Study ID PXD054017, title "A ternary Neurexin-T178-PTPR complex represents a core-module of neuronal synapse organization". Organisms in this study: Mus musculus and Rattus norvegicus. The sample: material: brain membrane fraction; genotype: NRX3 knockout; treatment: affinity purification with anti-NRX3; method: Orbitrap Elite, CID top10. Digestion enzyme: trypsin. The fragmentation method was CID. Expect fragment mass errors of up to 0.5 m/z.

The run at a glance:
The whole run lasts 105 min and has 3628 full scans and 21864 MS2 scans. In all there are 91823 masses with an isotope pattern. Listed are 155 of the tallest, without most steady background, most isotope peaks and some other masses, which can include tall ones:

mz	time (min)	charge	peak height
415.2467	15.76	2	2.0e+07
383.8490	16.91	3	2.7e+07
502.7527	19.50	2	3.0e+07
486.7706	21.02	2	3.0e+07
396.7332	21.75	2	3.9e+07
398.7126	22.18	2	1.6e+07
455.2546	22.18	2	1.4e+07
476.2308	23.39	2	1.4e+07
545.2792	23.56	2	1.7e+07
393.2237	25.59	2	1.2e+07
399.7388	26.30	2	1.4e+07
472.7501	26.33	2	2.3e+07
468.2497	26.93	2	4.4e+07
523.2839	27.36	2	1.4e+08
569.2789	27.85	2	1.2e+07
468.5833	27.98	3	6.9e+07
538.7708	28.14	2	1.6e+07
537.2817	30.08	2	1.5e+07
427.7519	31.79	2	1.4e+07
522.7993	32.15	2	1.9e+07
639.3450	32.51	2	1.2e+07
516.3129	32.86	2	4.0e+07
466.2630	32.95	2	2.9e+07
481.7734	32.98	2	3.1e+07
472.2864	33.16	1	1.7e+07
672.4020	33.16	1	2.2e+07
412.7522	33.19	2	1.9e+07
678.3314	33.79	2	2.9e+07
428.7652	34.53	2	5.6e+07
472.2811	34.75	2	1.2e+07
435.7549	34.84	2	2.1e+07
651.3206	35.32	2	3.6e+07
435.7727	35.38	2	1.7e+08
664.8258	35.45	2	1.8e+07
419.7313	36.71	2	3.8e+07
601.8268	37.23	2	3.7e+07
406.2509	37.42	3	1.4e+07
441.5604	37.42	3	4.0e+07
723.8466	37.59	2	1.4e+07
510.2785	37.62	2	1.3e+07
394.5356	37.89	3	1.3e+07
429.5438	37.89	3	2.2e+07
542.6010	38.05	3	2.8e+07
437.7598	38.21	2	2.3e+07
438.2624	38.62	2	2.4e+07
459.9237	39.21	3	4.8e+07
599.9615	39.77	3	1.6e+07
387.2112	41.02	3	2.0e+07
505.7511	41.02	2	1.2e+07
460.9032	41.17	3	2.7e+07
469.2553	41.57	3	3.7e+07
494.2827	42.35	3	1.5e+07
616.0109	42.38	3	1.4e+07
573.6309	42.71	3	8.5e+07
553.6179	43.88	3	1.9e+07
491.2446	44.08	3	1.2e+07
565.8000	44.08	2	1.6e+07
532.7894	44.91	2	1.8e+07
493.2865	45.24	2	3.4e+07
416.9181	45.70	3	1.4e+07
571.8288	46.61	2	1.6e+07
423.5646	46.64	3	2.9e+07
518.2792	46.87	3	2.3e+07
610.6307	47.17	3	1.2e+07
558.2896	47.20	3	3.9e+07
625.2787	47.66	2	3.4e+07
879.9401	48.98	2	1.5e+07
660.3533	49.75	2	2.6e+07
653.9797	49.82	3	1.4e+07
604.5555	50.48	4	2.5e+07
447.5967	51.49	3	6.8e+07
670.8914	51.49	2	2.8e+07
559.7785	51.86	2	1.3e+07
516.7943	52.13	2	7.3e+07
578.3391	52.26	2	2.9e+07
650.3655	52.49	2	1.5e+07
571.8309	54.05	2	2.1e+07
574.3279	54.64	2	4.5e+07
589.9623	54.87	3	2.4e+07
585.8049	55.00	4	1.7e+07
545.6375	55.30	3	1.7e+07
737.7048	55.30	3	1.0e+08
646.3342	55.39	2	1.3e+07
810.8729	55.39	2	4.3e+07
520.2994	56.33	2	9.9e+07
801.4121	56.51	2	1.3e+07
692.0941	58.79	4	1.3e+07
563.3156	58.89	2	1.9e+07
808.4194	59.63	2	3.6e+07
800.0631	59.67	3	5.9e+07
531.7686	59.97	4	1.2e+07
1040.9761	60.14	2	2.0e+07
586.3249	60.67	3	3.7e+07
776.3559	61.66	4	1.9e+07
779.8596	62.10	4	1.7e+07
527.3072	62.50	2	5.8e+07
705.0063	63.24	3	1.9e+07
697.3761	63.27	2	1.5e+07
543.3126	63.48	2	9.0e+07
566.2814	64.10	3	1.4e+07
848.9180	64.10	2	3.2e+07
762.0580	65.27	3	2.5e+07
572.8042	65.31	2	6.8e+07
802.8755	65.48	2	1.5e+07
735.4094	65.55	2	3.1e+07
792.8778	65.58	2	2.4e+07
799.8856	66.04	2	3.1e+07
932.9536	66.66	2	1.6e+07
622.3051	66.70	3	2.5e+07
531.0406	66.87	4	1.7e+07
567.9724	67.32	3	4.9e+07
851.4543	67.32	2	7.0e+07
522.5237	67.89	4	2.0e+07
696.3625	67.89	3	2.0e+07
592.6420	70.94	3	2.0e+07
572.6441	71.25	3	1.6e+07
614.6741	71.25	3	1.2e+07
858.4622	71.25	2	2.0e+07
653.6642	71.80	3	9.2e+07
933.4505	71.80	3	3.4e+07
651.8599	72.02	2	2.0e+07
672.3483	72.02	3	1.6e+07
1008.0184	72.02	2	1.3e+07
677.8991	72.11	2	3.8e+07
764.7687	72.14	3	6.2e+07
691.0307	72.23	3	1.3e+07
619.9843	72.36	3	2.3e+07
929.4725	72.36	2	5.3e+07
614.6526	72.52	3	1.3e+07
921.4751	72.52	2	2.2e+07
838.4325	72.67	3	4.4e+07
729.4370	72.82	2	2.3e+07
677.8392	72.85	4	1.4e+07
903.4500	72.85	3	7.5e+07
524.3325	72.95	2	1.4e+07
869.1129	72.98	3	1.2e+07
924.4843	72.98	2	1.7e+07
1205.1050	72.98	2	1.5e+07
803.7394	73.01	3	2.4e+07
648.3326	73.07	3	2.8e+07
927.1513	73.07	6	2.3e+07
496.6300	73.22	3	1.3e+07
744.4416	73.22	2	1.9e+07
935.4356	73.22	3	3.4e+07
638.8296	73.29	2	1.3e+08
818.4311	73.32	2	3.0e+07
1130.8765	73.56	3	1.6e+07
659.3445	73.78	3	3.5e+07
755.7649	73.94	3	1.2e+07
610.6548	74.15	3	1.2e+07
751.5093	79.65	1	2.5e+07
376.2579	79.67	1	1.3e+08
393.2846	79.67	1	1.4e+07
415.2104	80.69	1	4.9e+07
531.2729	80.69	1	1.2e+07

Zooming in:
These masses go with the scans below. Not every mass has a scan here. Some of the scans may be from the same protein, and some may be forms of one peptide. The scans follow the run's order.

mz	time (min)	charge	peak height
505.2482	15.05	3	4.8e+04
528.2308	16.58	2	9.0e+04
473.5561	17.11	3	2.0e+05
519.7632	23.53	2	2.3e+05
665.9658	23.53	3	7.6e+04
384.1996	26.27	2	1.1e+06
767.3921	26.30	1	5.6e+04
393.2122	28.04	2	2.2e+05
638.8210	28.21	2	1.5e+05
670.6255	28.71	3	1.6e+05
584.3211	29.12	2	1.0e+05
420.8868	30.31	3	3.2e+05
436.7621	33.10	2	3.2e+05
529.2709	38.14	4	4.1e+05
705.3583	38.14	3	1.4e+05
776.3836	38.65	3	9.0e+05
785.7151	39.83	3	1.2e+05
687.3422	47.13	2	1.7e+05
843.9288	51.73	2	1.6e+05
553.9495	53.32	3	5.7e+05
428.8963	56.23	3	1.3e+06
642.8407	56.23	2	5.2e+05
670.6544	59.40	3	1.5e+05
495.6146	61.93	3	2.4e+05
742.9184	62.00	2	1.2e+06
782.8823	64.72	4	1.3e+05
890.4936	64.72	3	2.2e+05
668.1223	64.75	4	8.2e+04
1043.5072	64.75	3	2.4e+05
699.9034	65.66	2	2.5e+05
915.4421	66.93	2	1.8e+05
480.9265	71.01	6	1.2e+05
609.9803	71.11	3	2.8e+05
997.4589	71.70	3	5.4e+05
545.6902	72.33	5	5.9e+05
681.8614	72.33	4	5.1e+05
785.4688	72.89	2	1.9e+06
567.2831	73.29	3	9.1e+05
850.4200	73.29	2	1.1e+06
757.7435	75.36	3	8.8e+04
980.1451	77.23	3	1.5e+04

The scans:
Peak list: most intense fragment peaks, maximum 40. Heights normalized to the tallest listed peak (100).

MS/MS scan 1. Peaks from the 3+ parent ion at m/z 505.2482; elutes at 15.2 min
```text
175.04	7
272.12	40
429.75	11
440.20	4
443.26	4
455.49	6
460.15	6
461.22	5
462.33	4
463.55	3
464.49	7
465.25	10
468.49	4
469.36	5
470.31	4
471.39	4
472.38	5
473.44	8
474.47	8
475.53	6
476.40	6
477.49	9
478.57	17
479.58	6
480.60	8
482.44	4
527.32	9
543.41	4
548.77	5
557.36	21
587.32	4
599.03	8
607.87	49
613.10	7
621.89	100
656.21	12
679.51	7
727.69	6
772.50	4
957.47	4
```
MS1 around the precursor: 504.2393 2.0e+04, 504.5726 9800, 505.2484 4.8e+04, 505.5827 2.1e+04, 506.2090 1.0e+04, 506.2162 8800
Rank 1: RGSPEEATEREPR, near certain
Source protein: Voltage-dependent N-type calcium channel subunit alpha-1B (Cacna1b, O55017, Mus musculus)
Peak annotations:
m/z 175.04: y1
m/z 272.12: y2
m/z 429.75: y7++
m/z 527.32: b5
m/z 557.36: y4
m/z 621.89: b11++
m/z 656.21: b6
m/z 679.51: y12++
m/z 957.47: b9

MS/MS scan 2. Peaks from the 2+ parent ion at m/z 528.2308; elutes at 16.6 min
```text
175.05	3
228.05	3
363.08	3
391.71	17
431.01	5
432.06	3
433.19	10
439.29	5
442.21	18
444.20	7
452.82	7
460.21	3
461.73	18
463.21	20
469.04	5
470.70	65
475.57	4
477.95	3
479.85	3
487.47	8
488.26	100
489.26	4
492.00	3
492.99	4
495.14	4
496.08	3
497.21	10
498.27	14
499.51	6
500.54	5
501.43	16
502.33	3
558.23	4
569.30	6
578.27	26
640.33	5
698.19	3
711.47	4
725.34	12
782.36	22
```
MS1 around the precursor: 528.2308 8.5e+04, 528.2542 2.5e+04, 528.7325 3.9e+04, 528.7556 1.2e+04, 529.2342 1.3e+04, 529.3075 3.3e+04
Rank 1: DGTGFDC(cam)KR, near certain
Source protein: DmX-like protein 2 (Dmxl2, Q8BPN8, Mus musculus)
Peak annotations:
m/z 175.05: y1
m/z 391.71: y6++
m/z 442.21: y7++
m/z 460.21: b5-H2O
m/z 461.73: y8-H2O++
m/z 463.21: y3
m/z 470.70: y8++
m/z 578.27: y4
m/z 725.34: y5
m/z 782.36: y6

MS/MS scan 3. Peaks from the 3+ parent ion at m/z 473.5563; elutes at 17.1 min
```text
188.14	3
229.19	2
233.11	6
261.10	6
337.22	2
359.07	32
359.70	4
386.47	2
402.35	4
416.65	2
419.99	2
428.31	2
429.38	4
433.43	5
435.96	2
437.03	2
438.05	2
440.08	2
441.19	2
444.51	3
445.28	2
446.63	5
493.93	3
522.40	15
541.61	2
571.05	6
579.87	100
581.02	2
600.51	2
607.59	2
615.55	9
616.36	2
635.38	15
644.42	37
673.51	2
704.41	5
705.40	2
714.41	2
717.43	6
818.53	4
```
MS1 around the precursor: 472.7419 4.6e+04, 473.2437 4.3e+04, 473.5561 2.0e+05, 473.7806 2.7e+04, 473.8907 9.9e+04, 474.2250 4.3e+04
Rank 1: MEN(deam)GPSESKPVSR, near certain
Source protein: DmX-like protein 2 (Dmxl2, Q8BPN8, Mus musculus)
Peak annotations:
m/z 233.11: a2
m/z 261.10: b2
m/z 337.22: y6++
m/z 359.07: b3-NH3
m/z 441.19: y4-NH3
m/z 493.93: y9++
m/z 522.40: y10++
m/z 579.87: y11++
m/z 635.38: y12-H2O++
m/z 644.42: y12++

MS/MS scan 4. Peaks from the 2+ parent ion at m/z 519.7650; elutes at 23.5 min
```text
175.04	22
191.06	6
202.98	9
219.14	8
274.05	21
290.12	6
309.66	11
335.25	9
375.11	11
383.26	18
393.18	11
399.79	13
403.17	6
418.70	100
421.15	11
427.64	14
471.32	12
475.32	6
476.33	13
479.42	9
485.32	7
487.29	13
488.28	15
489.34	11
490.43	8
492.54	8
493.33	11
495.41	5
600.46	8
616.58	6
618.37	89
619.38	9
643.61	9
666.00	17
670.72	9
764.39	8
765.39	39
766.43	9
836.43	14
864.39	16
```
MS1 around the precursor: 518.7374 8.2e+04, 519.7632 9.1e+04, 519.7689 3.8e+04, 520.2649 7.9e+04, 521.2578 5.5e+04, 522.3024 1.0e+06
Rank 1: SDAFLSKDR, near certain
Source protein: DmX-like protein 2 (Dmxl2, Q8BPN8, Mus musculus)
Peak annotations:
m/z 175.04: a2 or y1
m/z 202.98: b2
m/z 274.05: b3
m/z 290.12: y2
m/z 309.66: y5++
m/z 383.26: y6++
m/z 393.18: a4
m/z 403.17: b4-H2O
m/z 418.70: y7++
m/z 421.15: b4
m/z 476.33: y8++
m/z 618.37: y5
m/z 619.38: y5 iso1
m/z 765.39: y6
m/z 766.43: y6 iso1
m/z 836.43: y7
m/z 864.39: b8

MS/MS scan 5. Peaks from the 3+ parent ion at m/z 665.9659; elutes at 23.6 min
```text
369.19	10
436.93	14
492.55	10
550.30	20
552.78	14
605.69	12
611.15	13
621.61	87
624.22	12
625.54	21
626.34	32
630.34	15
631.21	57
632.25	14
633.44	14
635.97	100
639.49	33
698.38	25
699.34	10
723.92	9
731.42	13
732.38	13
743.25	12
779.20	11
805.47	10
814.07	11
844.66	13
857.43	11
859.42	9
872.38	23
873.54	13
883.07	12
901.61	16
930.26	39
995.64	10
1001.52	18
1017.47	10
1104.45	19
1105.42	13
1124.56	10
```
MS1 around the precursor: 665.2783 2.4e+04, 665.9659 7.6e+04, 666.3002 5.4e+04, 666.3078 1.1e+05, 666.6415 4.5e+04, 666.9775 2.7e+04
Rank 1: HGNIQVSC(cam)VEC(pam)SNQHGR, very likely
Source protein: DmX-like protein 2 (Dmxl2, Q8BPN8, Mus musculus)
Peak annotations:
m/z 369.19: y3
m/z 436.93: y7++
m/z 550.30: b5
m/z 631.21: y10++
m/z 698.38: y6
m/z 699.34: y6 iso1
m/z 723.92: y12++
m/z 805.47: b14-H2O++
m/z 844.66: y14++
m/z 872.38: y7
m/z 873.54: y7 iso1
m/z 883.07: b15++
m/z 901.61: y15++
m/z 930.26: y16++
m/z 995.64: b9
m/z 1001.52: y8
m/z 1124.56: b10

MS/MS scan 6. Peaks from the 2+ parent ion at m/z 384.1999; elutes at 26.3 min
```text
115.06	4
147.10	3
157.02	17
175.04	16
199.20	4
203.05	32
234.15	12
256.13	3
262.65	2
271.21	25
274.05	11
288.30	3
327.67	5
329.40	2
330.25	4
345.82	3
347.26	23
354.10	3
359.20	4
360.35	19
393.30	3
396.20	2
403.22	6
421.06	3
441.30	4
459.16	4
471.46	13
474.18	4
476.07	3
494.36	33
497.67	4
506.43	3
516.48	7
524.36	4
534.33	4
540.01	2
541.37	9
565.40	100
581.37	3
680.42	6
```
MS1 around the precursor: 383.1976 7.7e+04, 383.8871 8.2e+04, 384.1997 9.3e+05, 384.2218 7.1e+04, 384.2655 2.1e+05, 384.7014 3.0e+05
Compared with scan 4, this peptide measures about 271.13 Da lighter. Recurring here: that scan's b2 and b3. Moved by the same mass: that scan's y5 to 347.26 (y3 here), y6 to 494.36 (y4 here), y7 to 565.40 (y5 here).
Rank 1: SDAFLSK, near certain
Source protein: DmX-like protein 2 (Dmxl2, Q8BPN8, Mus musculus)
Peak annotations:
m/z 147.10: y1
m/z 175.04: a2
m/z 203.05: b2
m/z 234.15: y2
m/z 256.13: b3-H2O
m/z 274.05: b3
m/z 330.25: y3-NH3
m/z 347.26: y3
m/z 403.22: b4-H2O
m/z 494.36: y4
m/z 534.33: b5
m/z 565.40: y5
m/z 680.42: y6

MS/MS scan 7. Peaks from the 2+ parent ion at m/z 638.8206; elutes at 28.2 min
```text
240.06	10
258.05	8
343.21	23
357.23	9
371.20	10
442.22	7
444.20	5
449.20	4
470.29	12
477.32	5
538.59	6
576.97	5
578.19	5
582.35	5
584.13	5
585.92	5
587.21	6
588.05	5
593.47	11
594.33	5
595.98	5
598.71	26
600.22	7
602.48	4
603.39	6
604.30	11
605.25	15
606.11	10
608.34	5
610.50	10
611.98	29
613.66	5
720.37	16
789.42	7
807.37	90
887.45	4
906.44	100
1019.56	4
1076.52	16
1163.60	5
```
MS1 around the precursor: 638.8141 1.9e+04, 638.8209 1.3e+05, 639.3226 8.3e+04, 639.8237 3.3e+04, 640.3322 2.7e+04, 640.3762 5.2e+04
Rank 1: LSGIVSDQTNS(fo)K, toss-up; LSGIVSDQT(fo)NSK, long shot
The peaks do not settle the modification site.
Source protein: DmX-like protein 2 (Dmxl2, Q8BPN8, Mus musculus)
Peak annotations (top candidate):
m/z 240.06: b3-H2O
m/z 258.05: b3
m/z 343.21: a4
m/z 371.20: b4
m/z 442.22: a5
m/z 470.29: b5
m/z 477.32: y4
m/z 582.35: y11++
m/z 587.21: y5-H2O
m/z 605.25: y5
m/z 720.37: y6
m/z 789.42: y7-H2O
m/z 807.37: y7
m/z 906.44: y8
m/z 1019.56: y9
m/z 1076.52: y10
m/z 1163.60: y11

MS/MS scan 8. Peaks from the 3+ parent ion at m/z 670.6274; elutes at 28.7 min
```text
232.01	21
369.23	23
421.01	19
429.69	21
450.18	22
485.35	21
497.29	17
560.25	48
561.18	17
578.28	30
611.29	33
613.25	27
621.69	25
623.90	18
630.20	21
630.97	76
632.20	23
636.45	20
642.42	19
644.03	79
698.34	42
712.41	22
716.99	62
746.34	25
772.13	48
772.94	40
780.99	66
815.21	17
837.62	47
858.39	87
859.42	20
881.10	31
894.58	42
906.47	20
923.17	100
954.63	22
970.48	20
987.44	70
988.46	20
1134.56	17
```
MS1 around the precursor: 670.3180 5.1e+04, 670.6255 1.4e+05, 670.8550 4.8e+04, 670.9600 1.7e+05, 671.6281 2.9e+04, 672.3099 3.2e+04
Rank 1: (fo)-HGNIQVSC(cam)VEC(cam)SNQHGR, likely
Source protein: DmX-like protein 2 (Dmxl2, Q8BPN8, Mus musculus), if the peptide is right
Peak annotations:
m/z 232.01: y2
m/z 369.23: y3
m/z 429.69: y7++
m/z 450.18: b4
m/z 485.35: y8-H2O++
m/z 497.29: y4
m/z 560.25: b5-H2O
m/z 561.18: b5-H2O iso1
m/z 578.28: b5
m/z 611.29: y5
m/z 623.90: y10++
m/z 698.34: y6
m/z 716.99: y12++
m/z 746.34: b7-H2O
m/z 780.99: y13++
m/z 837.62: y14++
m/z 858.39: y7
m/z 859.42: y7 iso1
m/z 881.10: b15-H2O++
m/z 894.58: y15++
m/z 906.47: b8-H2O
m/z 923.17: y16++
m/z 987.44: y8
m/z 988.46: y8 iso1
m/z 1134.56: b10-H2O

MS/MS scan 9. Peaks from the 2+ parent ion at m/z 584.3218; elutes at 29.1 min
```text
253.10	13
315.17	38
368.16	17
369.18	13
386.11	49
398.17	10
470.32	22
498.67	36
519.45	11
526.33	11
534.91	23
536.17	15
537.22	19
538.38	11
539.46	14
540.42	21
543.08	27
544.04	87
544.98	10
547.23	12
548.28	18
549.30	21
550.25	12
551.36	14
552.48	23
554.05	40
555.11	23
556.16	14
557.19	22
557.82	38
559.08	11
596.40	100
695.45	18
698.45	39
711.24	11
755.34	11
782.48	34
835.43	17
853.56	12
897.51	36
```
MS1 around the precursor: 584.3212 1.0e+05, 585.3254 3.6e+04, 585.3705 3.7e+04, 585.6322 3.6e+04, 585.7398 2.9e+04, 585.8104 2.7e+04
Rank 1: (fo)-NKDSVPLAPAK, likely; NK(fo)DSVPLAPAK, long shot
The peaks do not settle the modification site.
Source protein: Microtubule-associated protein 6 (Map6, Q7TSJ2, Mus musculus)
Peak annotations (top candidate):
m/z 253.10: b2-H2O
m/z 315.17: y3
m/z 368.16: b3-H2O
m/z 386.11: b3 or y4
m/z 596.40: y6
m/z 695.45: y7
m/z 782.48: y8
m/z 835.43: b8-H2O
m/z 853.56: b8
m/z 897.51: y9

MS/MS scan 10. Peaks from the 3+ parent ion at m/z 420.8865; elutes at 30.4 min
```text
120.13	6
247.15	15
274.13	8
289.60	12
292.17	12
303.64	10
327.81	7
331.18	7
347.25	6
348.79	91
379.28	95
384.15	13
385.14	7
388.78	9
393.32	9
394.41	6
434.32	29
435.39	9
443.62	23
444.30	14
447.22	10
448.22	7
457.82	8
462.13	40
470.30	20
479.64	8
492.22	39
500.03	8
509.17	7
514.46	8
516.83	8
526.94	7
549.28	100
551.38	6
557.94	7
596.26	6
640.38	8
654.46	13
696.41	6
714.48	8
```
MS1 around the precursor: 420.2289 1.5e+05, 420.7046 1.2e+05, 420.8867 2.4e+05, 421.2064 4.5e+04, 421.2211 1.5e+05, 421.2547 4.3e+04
Rank 1: (pyro)-QPIHHNGFISK, likely
Source protein: DmX-like protein 2 (Dmxl2, Q8BPN8, Mus musculus), if the peptide is right
Peak annotations:
m/z 120.13: Imm-F
m/z 289.60: b5-H2O++
m/z 347.25: y3
m/z 384.15: b7++ or y10+++
m/z 457.82: b8++
m/z 470.30: y8++
m/z 514.46: b9++
m/z 526.94: y9++
m/z 551.38: y5
m/z 557.94: b10++
m/z 596.26: b5

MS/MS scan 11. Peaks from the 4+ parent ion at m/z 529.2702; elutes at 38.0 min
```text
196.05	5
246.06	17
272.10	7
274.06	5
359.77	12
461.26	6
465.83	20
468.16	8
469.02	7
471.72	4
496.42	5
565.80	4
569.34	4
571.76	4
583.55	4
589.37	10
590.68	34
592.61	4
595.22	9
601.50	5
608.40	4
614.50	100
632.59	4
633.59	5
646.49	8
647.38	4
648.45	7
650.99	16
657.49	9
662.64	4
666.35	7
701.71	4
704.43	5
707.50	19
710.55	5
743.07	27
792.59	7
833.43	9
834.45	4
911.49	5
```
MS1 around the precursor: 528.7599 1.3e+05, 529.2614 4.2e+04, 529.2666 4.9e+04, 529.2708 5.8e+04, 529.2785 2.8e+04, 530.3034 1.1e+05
Rank 1: C(cam)IAGEVAIVRDPDAGEGTKR, near certain
Source protein: DmX-like protein 2 (Dmxl2, Q8BPN8, Mus musculus)
Peak annotations:
m/z 246.06: a2
m/z 274.06: b2
m/z 359.77: y7++
m/z 461.26: y4
m/z 465.83: y9++
m/z 590.68: y17+++
m/z 601.50: y11++
m/z 614.50: y18+++
m/z 650.99: y12++
m/z 707.50: y13++
m/z 743.07: y14++
m/z 792.59: y15++
m/z 833.43: y8
m/z 834.45: y8 iso1

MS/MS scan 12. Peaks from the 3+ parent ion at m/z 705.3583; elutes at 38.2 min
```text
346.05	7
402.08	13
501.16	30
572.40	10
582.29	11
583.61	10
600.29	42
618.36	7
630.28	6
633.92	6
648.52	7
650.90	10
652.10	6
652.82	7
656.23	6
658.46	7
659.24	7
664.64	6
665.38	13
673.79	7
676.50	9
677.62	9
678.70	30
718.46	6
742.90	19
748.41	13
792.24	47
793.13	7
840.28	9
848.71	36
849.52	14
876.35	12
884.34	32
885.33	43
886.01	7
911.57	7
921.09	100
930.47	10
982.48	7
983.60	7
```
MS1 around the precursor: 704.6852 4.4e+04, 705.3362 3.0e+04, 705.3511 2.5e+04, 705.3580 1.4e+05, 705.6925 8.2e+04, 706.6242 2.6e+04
Same neutral mass as scan 11, in a different charge state and at about the same time. The peaks in common include scan 11's y12++, y14++ and y15++.
Rank 1: C(cam)IAGEVAIVRDPDAGEGTKR, very likely
Source protein: DmX-like protein 2 (Dmxl2, Q8BPN8, Mus musculus)
Peak annotations:
m/z 402.08: b4
m/z 572.40: y5-H2O
m/z 650.90: y12++
m/z 718.46: y7
m/z 742.90: y14++
m/z 792.24: y15++
m/z 885.33: y17++
m/z 921.09: y18++
m/z 930.47: y9

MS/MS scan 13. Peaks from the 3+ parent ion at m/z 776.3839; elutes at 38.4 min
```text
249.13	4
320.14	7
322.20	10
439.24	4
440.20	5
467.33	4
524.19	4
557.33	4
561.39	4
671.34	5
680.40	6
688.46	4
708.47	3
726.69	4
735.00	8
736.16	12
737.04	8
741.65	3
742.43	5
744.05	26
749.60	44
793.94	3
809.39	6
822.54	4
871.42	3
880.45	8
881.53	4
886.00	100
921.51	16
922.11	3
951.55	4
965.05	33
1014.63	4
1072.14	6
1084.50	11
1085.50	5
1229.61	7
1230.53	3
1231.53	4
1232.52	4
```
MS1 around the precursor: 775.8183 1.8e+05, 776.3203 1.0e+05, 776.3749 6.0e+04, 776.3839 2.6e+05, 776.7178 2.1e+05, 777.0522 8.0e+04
Rank 1: LADVSAPSGGPPPPHSPYSGPPSR, very likely
Source protein: SRC kinase signaling inhibitor 1 (Srcin1, Q9QWI6, Mus musculus)
Peak annotations:
m/z 439.24: y4-NH3
m/z 557.33: b6
m/z 688.46: y13++
m/z 793.94: y16++
m/z 886.00: y18++
m/z 921.51: y19++
m/z 965.05: y20++
m/z 1014.63: y21++
m/z 1072.14: y22++
m/z 1084.50: y10
m/z 1085.50: y10 iso1

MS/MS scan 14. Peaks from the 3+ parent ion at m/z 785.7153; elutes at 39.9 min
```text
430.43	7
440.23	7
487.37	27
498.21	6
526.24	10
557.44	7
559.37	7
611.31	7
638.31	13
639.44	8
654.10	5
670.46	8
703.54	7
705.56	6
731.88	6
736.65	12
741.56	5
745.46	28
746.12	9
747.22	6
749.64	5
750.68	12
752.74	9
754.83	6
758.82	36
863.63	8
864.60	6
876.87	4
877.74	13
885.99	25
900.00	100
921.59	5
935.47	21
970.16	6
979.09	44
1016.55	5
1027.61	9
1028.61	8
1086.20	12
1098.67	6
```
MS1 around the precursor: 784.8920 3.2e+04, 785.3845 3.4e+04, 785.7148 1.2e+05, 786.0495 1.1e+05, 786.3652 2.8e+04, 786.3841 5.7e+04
Rank 1: LADVSAPS(fo)GGPPPPHSPYSGPPSR, long shot; LADVSAPSGGPPPPHSPYS(fo)GPPSR, long shot; LADVSAPSGGPPPPHS(fo)PYSGPPSR, long shot; LADVSAPSGGPPPPHSPYSGPPS(fo)R, long shot
The peaks do not settle the modification site.
Source protein: SRC kinase signaling inhibitor 1 (Srcin1, Q9QWI6, Mus musculus), if the peptide is right
Peak annotations (top candidate):
m/z 557.44: b6
m/z 736.65: y14++
m/z 745.46: y7-H2O
m/z 900.00: y18++
m/z 935.47: y19++
m/z 979.09: y20++
m/z 1086.20: y22++

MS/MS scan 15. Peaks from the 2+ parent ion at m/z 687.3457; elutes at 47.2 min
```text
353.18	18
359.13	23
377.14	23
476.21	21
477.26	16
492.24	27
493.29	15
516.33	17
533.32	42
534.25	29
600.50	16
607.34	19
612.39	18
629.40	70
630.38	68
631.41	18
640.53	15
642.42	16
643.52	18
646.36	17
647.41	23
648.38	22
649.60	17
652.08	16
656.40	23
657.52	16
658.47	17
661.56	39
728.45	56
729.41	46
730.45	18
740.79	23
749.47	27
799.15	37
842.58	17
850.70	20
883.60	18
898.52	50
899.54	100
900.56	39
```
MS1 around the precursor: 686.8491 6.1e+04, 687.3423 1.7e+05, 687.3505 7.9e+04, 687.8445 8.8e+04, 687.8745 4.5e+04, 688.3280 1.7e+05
Rank 1: (fo)-FSNVGLVHTSER, toss-up; FS(fo)NVGLVHTSER, long shot
The peaks do not settle the modification site.
Source protein: SRC kinase signaling inhibitor 1 (Srcin1, Q9QWI6, Mus musculus)
Peak annotations (top candidate):
m/z 359.13: b3-H2O
m/z 377.14: b3
m/z 476.21: b4
m/z 492.24: y4
m/z 516.33: b5-NH3
m/z 533.32: b5
m/z 629.40: y5
m/z 646.36: b6
m/z 728.45: y6
m/z 898.52: y8

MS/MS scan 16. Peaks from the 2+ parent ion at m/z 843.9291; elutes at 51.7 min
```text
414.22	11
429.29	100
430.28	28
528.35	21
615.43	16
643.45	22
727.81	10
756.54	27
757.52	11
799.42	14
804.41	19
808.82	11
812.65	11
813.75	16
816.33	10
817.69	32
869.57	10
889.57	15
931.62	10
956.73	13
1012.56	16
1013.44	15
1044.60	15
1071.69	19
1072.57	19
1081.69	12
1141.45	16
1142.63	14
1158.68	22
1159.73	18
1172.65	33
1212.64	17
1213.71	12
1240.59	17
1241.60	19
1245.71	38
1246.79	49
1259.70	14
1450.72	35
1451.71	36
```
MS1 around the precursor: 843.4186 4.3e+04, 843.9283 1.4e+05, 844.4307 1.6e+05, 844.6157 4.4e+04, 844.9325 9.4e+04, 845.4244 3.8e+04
Rank 1: AAEGISSDSLLS(fo)VPGQK, very likely
Source protein: DmX-like protein 2 (Dmxl2, Q8BPN8, Mus musculus)
Peak annotations:
m/z 414.22: a5
m/z 429.29: y4
m/z 430.28: y4 iso1
m/z 528.35: y5
m/z 643.45: y6
m/z 756.54: y7
m/z 757.52: y7 iso1
m/z 869.57: y8
m/z 931.62: b10
m/z 956.73: y9
m/z 1044.60: b11
m/z 1071.69: y10
m/z 1158.68: y11
m/z 1159.73: y11 iso1
m/z 1240.59: b13-H2O
m/z 1245.71: y12

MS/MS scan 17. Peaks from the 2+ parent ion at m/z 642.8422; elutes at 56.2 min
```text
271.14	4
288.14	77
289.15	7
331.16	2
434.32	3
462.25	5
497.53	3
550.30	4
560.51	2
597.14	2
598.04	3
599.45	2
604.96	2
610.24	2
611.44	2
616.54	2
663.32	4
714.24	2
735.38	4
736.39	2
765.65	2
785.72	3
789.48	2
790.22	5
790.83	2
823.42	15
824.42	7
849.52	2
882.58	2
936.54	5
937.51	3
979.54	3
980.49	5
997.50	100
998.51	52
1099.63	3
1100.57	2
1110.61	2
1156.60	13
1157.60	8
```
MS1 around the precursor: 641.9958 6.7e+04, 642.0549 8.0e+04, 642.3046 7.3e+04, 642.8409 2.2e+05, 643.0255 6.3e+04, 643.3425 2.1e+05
Rank 1: KGYIC(cam)IFDIR, near certain
Source protein: DmX-like protein 2 (Dmxl2, Q8BPN8, Mus musculus)
Peak annotations:
m/z 271.14: y2-NH3
m/z 288.14: y2
m/z 331.16: b3-H2O
m/z 434.32: a4
m/z 462.25: b4
m/z 550.30: y4
m/z 663.32: y5
m/z 735.38: b6
m/z 736.39: b6 iso1
m/z 823.42: y6
m/z 824.42: y6 iso1
m/z 882.58: b7
m/z 936.54: y7
m/z 937.51: y7 iso1
m/z 979.54: b8-H2O
m/z 980.49: b8-NH3
m/z 997.50: b8
m/z 998.51: b8 iso1
m/z 1099.63: y8
m/z 1100.57: y8 iso1
m/z 1110.61: b9
m/z 1156.60: y9
m/z 1157.60: y9 iso1

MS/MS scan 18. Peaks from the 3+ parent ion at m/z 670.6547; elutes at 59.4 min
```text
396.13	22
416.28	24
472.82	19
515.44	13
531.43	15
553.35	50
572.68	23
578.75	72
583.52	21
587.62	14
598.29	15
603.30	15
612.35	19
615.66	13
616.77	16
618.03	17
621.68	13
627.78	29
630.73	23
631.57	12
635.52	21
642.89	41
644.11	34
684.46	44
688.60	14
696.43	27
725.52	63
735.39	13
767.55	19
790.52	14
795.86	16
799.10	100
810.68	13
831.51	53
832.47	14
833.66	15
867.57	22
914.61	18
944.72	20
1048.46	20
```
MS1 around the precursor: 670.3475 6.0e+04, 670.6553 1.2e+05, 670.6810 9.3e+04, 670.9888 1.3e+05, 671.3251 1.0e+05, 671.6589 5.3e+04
Rank 1: EFHFTSSTEIFMHQLR, near certain
Source protein: DmX-like protein 2 (Dmxl2, Q8BPN8, Mus musculus)
Peak annotations:
m/z 416.28: y3
m/z 472.82: y7++
m/z 553.35: y4
m/z 578.75: y14+++
m/z 684.46: y5
m/z 725.52: y12++
m/z 799.10: y13++
m/z 831.51: y6
m/z 832.47: y6 iso1
m/z 867.57: y14++
m/z 944.72: y7
m/z 1048.46: b9-H2O

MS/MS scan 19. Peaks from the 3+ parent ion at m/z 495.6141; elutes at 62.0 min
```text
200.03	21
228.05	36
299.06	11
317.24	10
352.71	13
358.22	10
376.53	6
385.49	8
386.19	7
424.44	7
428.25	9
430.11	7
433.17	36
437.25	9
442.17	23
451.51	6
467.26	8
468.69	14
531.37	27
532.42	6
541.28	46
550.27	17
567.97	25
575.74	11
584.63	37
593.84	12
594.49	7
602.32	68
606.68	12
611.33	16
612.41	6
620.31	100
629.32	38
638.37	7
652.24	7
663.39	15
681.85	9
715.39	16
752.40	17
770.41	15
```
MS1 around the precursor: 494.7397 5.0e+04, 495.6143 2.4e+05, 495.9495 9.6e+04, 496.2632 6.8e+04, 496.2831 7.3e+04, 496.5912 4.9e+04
Rank 1: NLASPEGTLATLGLK, near certain
Source protein: DmX-like protein 2 (Dmxl2, Q8BPN8, Mus musculus)
Peak annotations:
m/z 200.03: a2
m/z 228.05: b2
m/z 299.06: b3
m/z 317.24: y3
m/z 358.22: y7++ or a4
m/z 376.53: b8-H2O++
m/z 385.49: b8++
m/z 386.19: b4
m/z 430.11: y4
m/z 433.17: b9-H2O++
m/z 437.25: y9++
m/z 442.17: b9++
m/z 468.69: b10-H2O++
m/z 531.37: y5
m/z 532.42: y5 iso1
m/z 550.27: y11++
m/z 575.74: b12-H2O++
m/z 584.63: b12++
m/z 593.84: y12++
m/z 602.32: y6
m/z 629.32: y13++
m/z 652.24: b7-NH3
m/z 715.39: y7
m/z 770.41: b8

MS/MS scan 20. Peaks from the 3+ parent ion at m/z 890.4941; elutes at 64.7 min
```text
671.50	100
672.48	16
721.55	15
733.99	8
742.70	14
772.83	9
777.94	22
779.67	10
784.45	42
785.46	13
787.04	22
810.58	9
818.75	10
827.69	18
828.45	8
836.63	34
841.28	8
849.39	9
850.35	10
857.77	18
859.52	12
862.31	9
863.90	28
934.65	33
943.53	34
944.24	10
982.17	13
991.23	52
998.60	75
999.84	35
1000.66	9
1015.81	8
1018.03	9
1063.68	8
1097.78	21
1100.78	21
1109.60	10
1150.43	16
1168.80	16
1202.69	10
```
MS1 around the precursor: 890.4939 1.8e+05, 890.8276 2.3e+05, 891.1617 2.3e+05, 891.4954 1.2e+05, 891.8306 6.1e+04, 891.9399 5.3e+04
Rank 1: LSGIVSDQTNSKDGVAVITLPLGGSIK, very likely
Source protein: DmX-like protein 2 (Dmxl2, Q8BPN8, Mus musculus)
Peak annotations:
m/z 671.50: y7
m/z 777.94: b16-H2O++
m/z 784.45: y16++ or y8
m/z 787.04: b16++
m/z 836.63: b17++
m/z 934.65: b19-H2O++
m/z 943.53: b19++
m/z 998.60: y10
m/z 1097.78: y11
m/z 1100.78: y22++
m/z 1150.43: y23++
m/z 1168.80: y12
m/z 1202.69: a12

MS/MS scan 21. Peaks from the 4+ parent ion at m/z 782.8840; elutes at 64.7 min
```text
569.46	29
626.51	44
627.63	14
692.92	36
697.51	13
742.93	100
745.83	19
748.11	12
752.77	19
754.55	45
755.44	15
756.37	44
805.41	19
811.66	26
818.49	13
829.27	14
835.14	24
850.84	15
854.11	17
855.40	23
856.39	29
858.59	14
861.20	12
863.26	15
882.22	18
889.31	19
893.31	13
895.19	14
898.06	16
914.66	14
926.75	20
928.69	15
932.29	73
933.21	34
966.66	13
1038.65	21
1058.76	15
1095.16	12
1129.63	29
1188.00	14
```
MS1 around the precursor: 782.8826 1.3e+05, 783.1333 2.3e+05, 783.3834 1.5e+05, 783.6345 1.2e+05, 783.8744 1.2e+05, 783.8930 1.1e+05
Rank 1: MDHFEGPPPNYVNTYPTDLSVGAGPAILR, very likely
Source protein: DmX-like protein 2 (Dmxl2, Q8BPN8, Mus musculus)
Peak annotations:
m/z 569.46: y5
m/z 626.51: y6
m/z 627.63: y6 iso1
m/z 692.92: b12++
m/z 697.51: y7
m/z 754.55: y8
m/z 755.44: y8 iso1
m/z 882.22: b15++
m/z 1038.65: b18++
m/z 1095.16: b19++
m/z 1129.63: b20-H2O++
m/z 1188.00: b21++

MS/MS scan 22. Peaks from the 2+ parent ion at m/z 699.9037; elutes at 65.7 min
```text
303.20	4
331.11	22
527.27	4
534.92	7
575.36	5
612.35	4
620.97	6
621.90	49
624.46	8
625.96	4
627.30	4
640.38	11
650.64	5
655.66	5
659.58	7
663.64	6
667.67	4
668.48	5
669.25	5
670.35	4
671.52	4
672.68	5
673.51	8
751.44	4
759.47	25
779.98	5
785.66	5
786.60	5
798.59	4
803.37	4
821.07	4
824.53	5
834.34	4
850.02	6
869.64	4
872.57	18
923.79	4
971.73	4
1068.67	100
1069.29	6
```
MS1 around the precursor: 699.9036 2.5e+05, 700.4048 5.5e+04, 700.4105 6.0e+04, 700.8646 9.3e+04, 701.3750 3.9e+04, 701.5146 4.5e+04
Rank 1: VGC(pam)PVLALEVLSK, likely
Source protein: DmX-like protein 2 (Dmxl2, Q8BPN8, Mus musculus), if the peptide is right
Peak annotations:
m/z 303.20: a3
m/z 331.11: b3
m/z 527.27: b5
m/z 534.92: y10++
m/z 575.36: y5
m/z 612.35: a6
m/z 621.90: y11++
m/z 640.38: b6
m/z 759.47: y7
m/z 824.53: b8
m/z 872.57: y8
m/z 971.73: y9
m/z 1068.67: y10

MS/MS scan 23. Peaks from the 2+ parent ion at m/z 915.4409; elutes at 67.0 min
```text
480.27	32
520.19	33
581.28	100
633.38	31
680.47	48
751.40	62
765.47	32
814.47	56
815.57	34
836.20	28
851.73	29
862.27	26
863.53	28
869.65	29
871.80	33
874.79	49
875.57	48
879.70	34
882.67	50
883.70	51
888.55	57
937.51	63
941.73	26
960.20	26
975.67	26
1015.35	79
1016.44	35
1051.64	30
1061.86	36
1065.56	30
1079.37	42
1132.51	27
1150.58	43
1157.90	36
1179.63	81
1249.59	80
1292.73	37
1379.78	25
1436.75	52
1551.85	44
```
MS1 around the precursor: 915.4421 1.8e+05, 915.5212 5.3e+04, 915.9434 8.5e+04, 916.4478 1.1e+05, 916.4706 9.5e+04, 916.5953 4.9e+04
Rank 1: (fo)-HIDGSLNQWAVTFADK, very likely
Source protein: DmX-like protein 2 (Dmxl2, Q8BPN8, Mus musculus)
Peak annotations:
m/z 480.27: y4
m/z 520.19: b5-H2O
m/z 581.28: y5
m/z 633.38: b6-H2O
m/z 680.47: y6
m/z 751.40: y7
m/z 765.47: b7
m/z 937.51: y8
m/z 1065.56: y9
m/z 1079.37: b9
m/z 1132.51: b10-H2O
m/z 1150.58: b10
m/z 1179.63: y10
m/z 1249.59: b11
m/z 1292.73: y11
m/z 1379.78: y12
m/z 1436.75: y13
m/z 1551.85: y14

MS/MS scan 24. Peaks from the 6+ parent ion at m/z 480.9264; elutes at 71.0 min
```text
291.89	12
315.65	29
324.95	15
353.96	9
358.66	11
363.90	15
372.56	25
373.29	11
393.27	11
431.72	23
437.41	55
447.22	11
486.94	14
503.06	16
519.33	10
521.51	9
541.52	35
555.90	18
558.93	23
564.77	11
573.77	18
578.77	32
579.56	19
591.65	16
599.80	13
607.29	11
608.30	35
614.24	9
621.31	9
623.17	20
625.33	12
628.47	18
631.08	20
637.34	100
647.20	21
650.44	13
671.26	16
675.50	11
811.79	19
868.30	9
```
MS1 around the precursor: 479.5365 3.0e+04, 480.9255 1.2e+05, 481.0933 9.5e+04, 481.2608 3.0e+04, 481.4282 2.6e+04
Rank 1: RVHITHEVSSLDTLHALIAHMFPQK, near certain
Source protein: SRC kinase signaling inhibitor 1 (Srcin1, Q9QWI6, Mus musculus)
Peak annotations:
m/z 393.27: b3
m/z 437.41: b7++
m/z 519.33: y4
m/z 541.52: y14+++
m/z 573.77: b10++
m/z 607.29: b5
m/z 608.30: y16+++
m/z 637.34: y17+++ or b17+++
m/z 650.44: y5
m/z 811.79: y14++
m/z 868.30: y15++

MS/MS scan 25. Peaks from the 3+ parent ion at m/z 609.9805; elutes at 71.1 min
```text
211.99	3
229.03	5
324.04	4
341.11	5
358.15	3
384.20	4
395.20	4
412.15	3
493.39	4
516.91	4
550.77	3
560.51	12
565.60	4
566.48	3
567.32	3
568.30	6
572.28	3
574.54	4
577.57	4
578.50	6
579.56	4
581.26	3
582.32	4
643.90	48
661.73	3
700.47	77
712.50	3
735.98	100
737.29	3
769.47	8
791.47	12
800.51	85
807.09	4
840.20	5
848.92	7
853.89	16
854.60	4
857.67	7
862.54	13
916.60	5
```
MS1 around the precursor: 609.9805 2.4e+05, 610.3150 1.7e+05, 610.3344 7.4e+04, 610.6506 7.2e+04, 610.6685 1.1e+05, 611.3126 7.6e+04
Rank 1: NNEALDAALFYLSMKK, near certain
Source protein: DmX-like protein 2 (Dmxl2, Q8BPN8, Mus musculus)
Peak annotations:
m/z 229.03: b2
m/z 358.15: b3
m/z 493.39: y4
m/z 550.77: y9++
m/z 643.90: y11++
m/z 700.47: y12++
m/z 735.98: y13++
m/z 769.47: y6
m/z 791.47: y14-H2O++
m/z 800.51: y14++
m/z 857.67: y15++
m/z 916.60: y7

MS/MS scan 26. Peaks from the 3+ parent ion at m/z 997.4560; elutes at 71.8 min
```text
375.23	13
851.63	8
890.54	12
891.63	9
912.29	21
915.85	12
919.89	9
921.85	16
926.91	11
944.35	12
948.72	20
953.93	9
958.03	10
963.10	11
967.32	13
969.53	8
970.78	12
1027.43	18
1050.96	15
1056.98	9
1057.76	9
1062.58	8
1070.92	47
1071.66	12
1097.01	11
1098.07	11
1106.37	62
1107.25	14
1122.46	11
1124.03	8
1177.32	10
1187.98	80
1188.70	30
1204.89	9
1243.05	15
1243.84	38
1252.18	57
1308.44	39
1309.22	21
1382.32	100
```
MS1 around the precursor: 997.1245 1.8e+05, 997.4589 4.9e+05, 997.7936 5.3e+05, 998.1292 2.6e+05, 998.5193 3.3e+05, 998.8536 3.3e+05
Rank 1: NIFLQYASTEVDGEHYMTPEDFVQ(deam)R, long shot
Source protein: Electrogenic aspartate/glutamate antiporter SLC25A12, mitochondrial (Slc25a12, Q8BH59, Mus musculus), if the peptide is right
Peak annotations:
m/z 375.23: b3
m/z 912.29: y15++
m/z 921.85: y23+++
m/z 1027.43: y17++
m/z 1050.96: b18++
m/z 1070.92: y18++
m/z 1106.37: y19++
m/z 1187.98: y20++
m/z 1243.05: y21-H2O++
m/z 1252.18: y21++
m/z 1308.44: y22++
m/z 1382.32: y23++

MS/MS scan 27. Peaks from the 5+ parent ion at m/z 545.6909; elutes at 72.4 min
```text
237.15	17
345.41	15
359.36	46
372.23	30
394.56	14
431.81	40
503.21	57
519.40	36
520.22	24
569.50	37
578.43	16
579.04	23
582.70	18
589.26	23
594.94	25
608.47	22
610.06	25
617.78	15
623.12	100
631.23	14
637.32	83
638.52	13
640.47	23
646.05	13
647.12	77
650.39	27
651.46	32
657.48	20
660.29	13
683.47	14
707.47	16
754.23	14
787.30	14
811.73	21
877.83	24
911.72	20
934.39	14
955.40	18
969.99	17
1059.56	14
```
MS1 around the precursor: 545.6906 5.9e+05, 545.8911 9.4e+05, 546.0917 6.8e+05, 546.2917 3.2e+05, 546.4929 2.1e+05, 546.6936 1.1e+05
Relative to scan 24, this peptide measures about 156.10 Da lighter. The peaks in common include that scan's y4 and y5. Shifted by that mass, divided by the ion's charge: scan 24's b3 to 237.15 (b2 here), b7++ to 359.36 (b6++ here).
Rank 1: VHITHEVSSLDTLHALIAHMFPQK, near certain
Source protein: SRC kinase signaling inhibitor 1 (Srcin1, Q9QWI6, Mus musculus)
Peak annotations:
m/z 237.15: b2
m/z 359.36: b6++
m/z 372.23: y3
m/z 394.56: y6++
m/z 503.21: y13+++
m/z 519.40: y4
m/z 578.43: y10++
m/z 610.06: b11++
m/z 623.12: b17+++
m/z 637.32: y17+++
m/z 647.12: y11++ or b18+++
m/z 650.39: y5
m/z 651.46: b12-H2O++
m/z 660.29: b12++
m/z 754.23: y13++
m/z 787.30: y6
m/z 877.83: b16++
m/z 911.72: y16++
m/z 934.39: b17++
m/z 955.40: y17++
m/z 969.99: b18++

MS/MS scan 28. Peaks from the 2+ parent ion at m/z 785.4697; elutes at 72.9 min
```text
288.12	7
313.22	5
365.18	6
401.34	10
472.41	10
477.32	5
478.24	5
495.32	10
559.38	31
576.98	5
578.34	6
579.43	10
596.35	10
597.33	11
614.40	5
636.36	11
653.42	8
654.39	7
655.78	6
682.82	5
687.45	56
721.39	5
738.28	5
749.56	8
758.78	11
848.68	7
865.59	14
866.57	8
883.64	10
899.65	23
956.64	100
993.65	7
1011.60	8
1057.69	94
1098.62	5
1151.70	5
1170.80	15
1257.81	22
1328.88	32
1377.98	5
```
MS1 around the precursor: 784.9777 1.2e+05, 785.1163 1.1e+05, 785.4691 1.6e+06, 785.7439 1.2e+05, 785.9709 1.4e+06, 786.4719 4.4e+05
Rank 1: QIASLTGLVQSALLR, near certain
Source protein: SRC kinase signaling inhibitor 1 (Srcin1, Q9QWI6, Mus musculus)
Peak annotations:
m/z 288.12: y2
m/z 313.22: b3
m/z 401.34: y3
m/z 472.41: y4
m/z 495.32: b5-H2O
m/z 559.38: y5
m/z 576.98: y11-H2O++
m/z 596.35: b6-H2O
m/z 597.33: b6-NH3
m/z 614.40: b6
m/z 653.42: b7-H2O
m/z 687.45: y6
m/z 865.59: b9-H2O
m/z 883.64: b9
m/z 899.65: y8
m/z 956.64: y9
m/z 993.65: b10-H2O
m/z 1011.60: b10
m/z 1057.69: y10
m/z 1098.62: b11
m/z 1151.70: b12-H2O
m/z 1170.80: y11
m/z 1257.81: y12
m/z 1328.88: y13
m/z 1377.98: b14-H2O

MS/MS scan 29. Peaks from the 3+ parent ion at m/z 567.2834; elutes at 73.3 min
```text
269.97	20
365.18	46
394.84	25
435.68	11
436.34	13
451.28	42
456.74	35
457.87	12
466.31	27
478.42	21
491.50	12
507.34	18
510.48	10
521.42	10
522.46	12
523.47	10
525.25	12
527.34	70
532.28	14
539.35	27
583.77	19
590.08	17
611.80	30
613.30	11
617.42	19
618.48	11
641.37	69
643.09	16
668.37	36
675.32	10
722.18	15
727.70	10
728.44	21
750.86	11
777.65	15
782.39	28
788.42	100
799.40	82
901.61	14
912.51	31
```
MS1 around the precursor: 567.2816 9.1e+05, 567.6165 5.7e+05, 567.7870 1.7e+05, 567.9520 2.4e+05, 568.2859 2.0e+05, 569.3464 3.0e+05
Compared with scan 25, the neutral mass is about 128.09 Da lighter. Shifted by that mass: that scan's y4 to 365.18 (y3 here), y6 to 641.37 (y5 here), y7 to 788.42 (y6 here).
Rank 1: NNEALDAALFYLSMK, near certain
Source protein: DmX-like protein 2 (Dmxl2, Q8BPN8, Mus musculus)
Peak annotations:
m/z 365.18: y3
m/z 394.84: y6++
m/z 451.28: y7++
m/z 456.74: b9++
m/z 478.42: y4 or y8-NH3++
m/z 521.42: b10-H2O++
m/z 522.46: y9++
m/z 525.25: b5-NH3
m/z 611.80: b11++
m/z 641.37: y5
m/z 668.37: b12++
m/z 728.44: b7
m/z 777.65: b14++
m/z 788.42: y6
m/z 799.40: b8
m/z 901.61: y7
m/z 912.51: b9

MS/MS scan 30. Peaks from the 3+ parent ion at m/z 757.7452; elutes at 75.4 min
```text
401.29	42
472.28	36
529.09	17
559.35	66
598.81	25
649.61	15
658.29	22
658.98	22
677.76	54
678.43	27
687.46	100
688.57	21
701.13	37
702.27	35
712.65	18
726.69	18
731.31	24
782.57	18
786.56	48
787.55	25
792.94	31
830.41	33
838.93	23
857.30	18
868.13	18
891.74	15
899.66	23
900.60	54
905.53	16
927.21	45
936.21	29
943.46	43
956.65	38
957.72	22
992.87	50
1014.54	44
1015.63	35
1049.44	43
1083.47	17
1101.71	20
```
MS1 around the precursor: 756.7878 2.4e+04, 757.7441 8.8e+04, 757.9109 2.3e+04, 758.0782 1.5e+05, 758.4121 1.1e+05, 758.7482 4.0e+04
Rank 1: MEAME(-h2o)KQIASLTGLVQSALLR, toss-up; ME(-h2o)AMEKQIASLTGLVQSALLR, long shot
The peaks do not settle the modification site.
Source protein: SRC kinase signaling inhibitor 1 (Srcin1, Q9QWI6, Mus musculus), if the peptide is right
Peak annotations (top candidate):
m/z 401.29: y3
m/z 472.28: y4
m/z 559.35: y5
m/z 598.81: b11-H2O++
m/z 658.29: b12++
m/z 687.46: y6
m/z 688.57: y6 iso1
m/z 712.65: y14-H2O++
m/z 786.56: y7
m/z 787.55: y7 iso1
m/z 792.94: b15++
m/z 830.41: b7
m/z 857.30: b16++
m/z 899.66: y8
m/z 900.60: b17++
m/z 905.53: y17++
m/z 936.21: b18++
m/z 943.46: b8
m/z 956.65: y9
m/z 957.72: y9 iso1
m/z 992.87: b19++
m/z 1014.54: b9
m/z 1015.63: b9 iso1
m/z 1049.44: b20++

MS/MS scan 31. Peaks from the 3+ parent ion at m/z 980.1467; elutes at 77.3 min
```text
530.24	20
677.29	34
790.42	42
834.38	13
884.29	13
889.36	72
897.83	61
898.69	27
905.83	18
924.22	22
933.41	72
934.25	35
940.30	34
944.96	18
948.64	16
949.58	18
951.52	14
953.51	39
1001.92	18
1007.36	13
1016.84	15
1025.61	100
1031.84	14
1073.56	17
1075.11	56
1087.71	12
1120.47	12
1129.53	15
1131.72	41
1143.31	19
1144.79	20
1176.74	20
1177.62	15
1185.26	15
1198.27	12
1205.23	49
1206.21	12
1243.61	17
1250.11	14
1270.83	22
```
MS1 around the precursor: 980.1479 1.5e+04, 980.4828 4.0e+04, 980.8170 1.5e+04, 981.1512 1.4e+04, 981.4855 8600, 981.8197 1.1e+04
Rank 1: (fo)-LEQMFLVALADTVATTSTELDENRDK, long shot
Source protein: DmX-like protein 2 (Dmxl2, Q8BPN8, Mus musculus), if the peptide is right
Peak annotations:
m/z 530.24: b4
m/z 677.29: b5
m/z 790.42: b6
m/z 889.36: y7 or b7
m/z 897.83: y16++
m/z 933.41: y17++
m/z 1025.61: y19++ or b19++
m/z 1073.56: b9
m/z 1075.11: y20++
m/z 1131.72: y21++
m/z 1205.23: y22++
m/z 1270.83: y23++

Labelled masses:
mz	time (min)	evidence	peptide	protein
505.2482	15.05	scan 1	RGSPEEATEREPR	Cacna1b
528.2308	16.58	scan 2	DGTGFDC(cam)KR	Dmxl2
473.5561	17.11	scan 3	MEN(deam)GPSESKPVSR	Dmxl2
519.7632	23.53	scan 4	SDAFLSKDR	Dmxl2
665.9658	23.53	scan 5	HGNIQVSC(cam)VEC(pam)SNQHGR	Dmxl2
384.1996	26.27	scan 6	SDAFLSK	Dmxl2
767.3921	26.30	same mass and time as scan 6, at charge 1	SDAFLSK	Dmxl2
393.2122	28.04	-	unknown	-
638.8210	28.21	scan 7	LSGIVSDQTNS(fo)K (site uncertain)	Dmxl2
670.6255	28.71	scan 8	(fo)-HGNIQVSC(cam)VEC(cam)SNQHGR (uncertain)	Dmxl2, if the peptide is right
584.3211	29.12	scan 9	(fo)-NKDSVPLAPAK (site uncertain)	Map6
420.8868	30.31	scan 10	(pyro)-QPIHHNGFISK (uncertain)	Dmxl2, if the peptide is right
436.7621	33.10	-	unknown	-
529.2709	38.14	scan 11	C(cam)IAGEVAIVRDPDAGEGTKR	Dmxl2
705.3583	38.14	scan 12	C(cam)IAGEVAIVRDPDAGEGTKR	Dmxl2
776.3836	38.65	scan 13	LADVSAPSGGPPPPHSPYSGPPSR	Srcin1
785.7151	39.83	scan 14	LADVSAPS(fo)GGPPPPHSPYSGPPSR (only a guess)	Srcin1, if the peptide is right
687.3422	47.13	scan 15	(fo)-FSNVGLVHTSER (site uncertain)	Srcin1
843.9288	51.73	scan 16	AAEGISSDSLLS(fo)VPGQK	Dmxl2
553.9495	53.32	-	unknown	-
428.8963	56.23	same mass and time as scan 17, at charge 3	KGYIC(cam)IFDIR	Dmxl2
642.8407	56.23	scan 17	KGYIC(cam)IFDIR	Dmxl2
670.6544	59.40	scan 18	EFHFTSSTEIFMHQLR	Dmxl2
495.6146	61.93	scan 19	NLASPEGTLATLGLK	Dmxl2
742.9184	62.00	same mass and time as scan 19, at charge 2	NLASPEGTLATLGLK	Dmxl2
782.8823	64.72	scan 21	MDHFEGPPPNYVNTYPTDLSVGAGPAILR	Dmxl2
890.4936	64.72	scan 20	LSGIVSDQTNSKDGVAVITLPLGGSIK	Dmxl2
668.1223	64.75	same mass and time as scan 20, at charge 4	LSGIVSDQTNSKDGVAVITLPLGGSIK	Dmxl2
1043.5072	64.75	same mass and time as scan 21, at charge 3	MDHFEGPPPNYVNTYPTDLSVGAGPAILR	Dmxl2
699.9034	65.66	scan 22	VGC(pam)PVLALEVLSK (uncertain)	Dmxl2, if the peptide is right
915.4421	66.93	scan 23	(fo)-HIDGSLNQWAVTFADK	Dmxl2
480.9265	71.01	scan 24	RVHITHEVSSLDTLHALIAHMFPQK	Srcin1
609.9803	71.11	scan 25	NNEALDAALFYLSMKK	Dmxl2
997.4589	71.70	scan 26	NIFLQYASTEVDGEHYMTPEDFVQ(deam)R (only a guess)	Slc25a12, if the peptide is right
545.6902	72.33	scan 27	VHITHEVSSLDTLHALIAHMFPQK	Srcin1
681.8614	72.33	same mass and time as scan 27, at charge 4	VHITHEVSSLDTLHALIAHMFPQK	Srcin1
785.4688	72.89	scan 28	QIASLTGLVQSALLR	Srcin1
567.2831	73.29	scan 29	NNEALDAALFYLSMK	Dmxl2
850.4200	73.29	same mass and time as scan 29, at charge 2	NNEALDAALFYLSMK	Dmxl2
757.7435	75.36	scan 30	MEAME(-h2o)KQIASLTGLVQSALLR (only a guess)	Srcin1, if the peptide is right
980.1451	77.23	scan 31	(fo)-LEQMFLVALADTVATTSTELDENRDK (only a guess)	Dmxl2, if the peptide is right

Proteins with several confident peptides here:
- Scans 2, 3, 4, 5, 6, 7, 11, 12, 16, 17, 18, 19, 20, 21, 23, 25 and 29: 16 peptides of DmX-like protein 2 (Dmxl2, Q8BPN8, Mus musculus). These scans cover residues 55-71, 397-412, 615-630, 925-941, 1152-1160, 1198-1224, 1373-1392, 1659-1674, 1781-1789, 1853-1867, 1930-1942, 2557-2585 and 2917-2926 of its 3032 residues. Scans 8, 10, 22 and 31 may belong here too.
- Scans 13, 15, 24, 27 and 28: 5 peptides of SRC kinase signaling inhibitor 1 (Srcin1, Q9QWI6, Mus musculus). These scans cover residues 78-89, 261-285, 544-567 and 642-656 of its 1250 residues. Scans 14 and 30 may belong here too.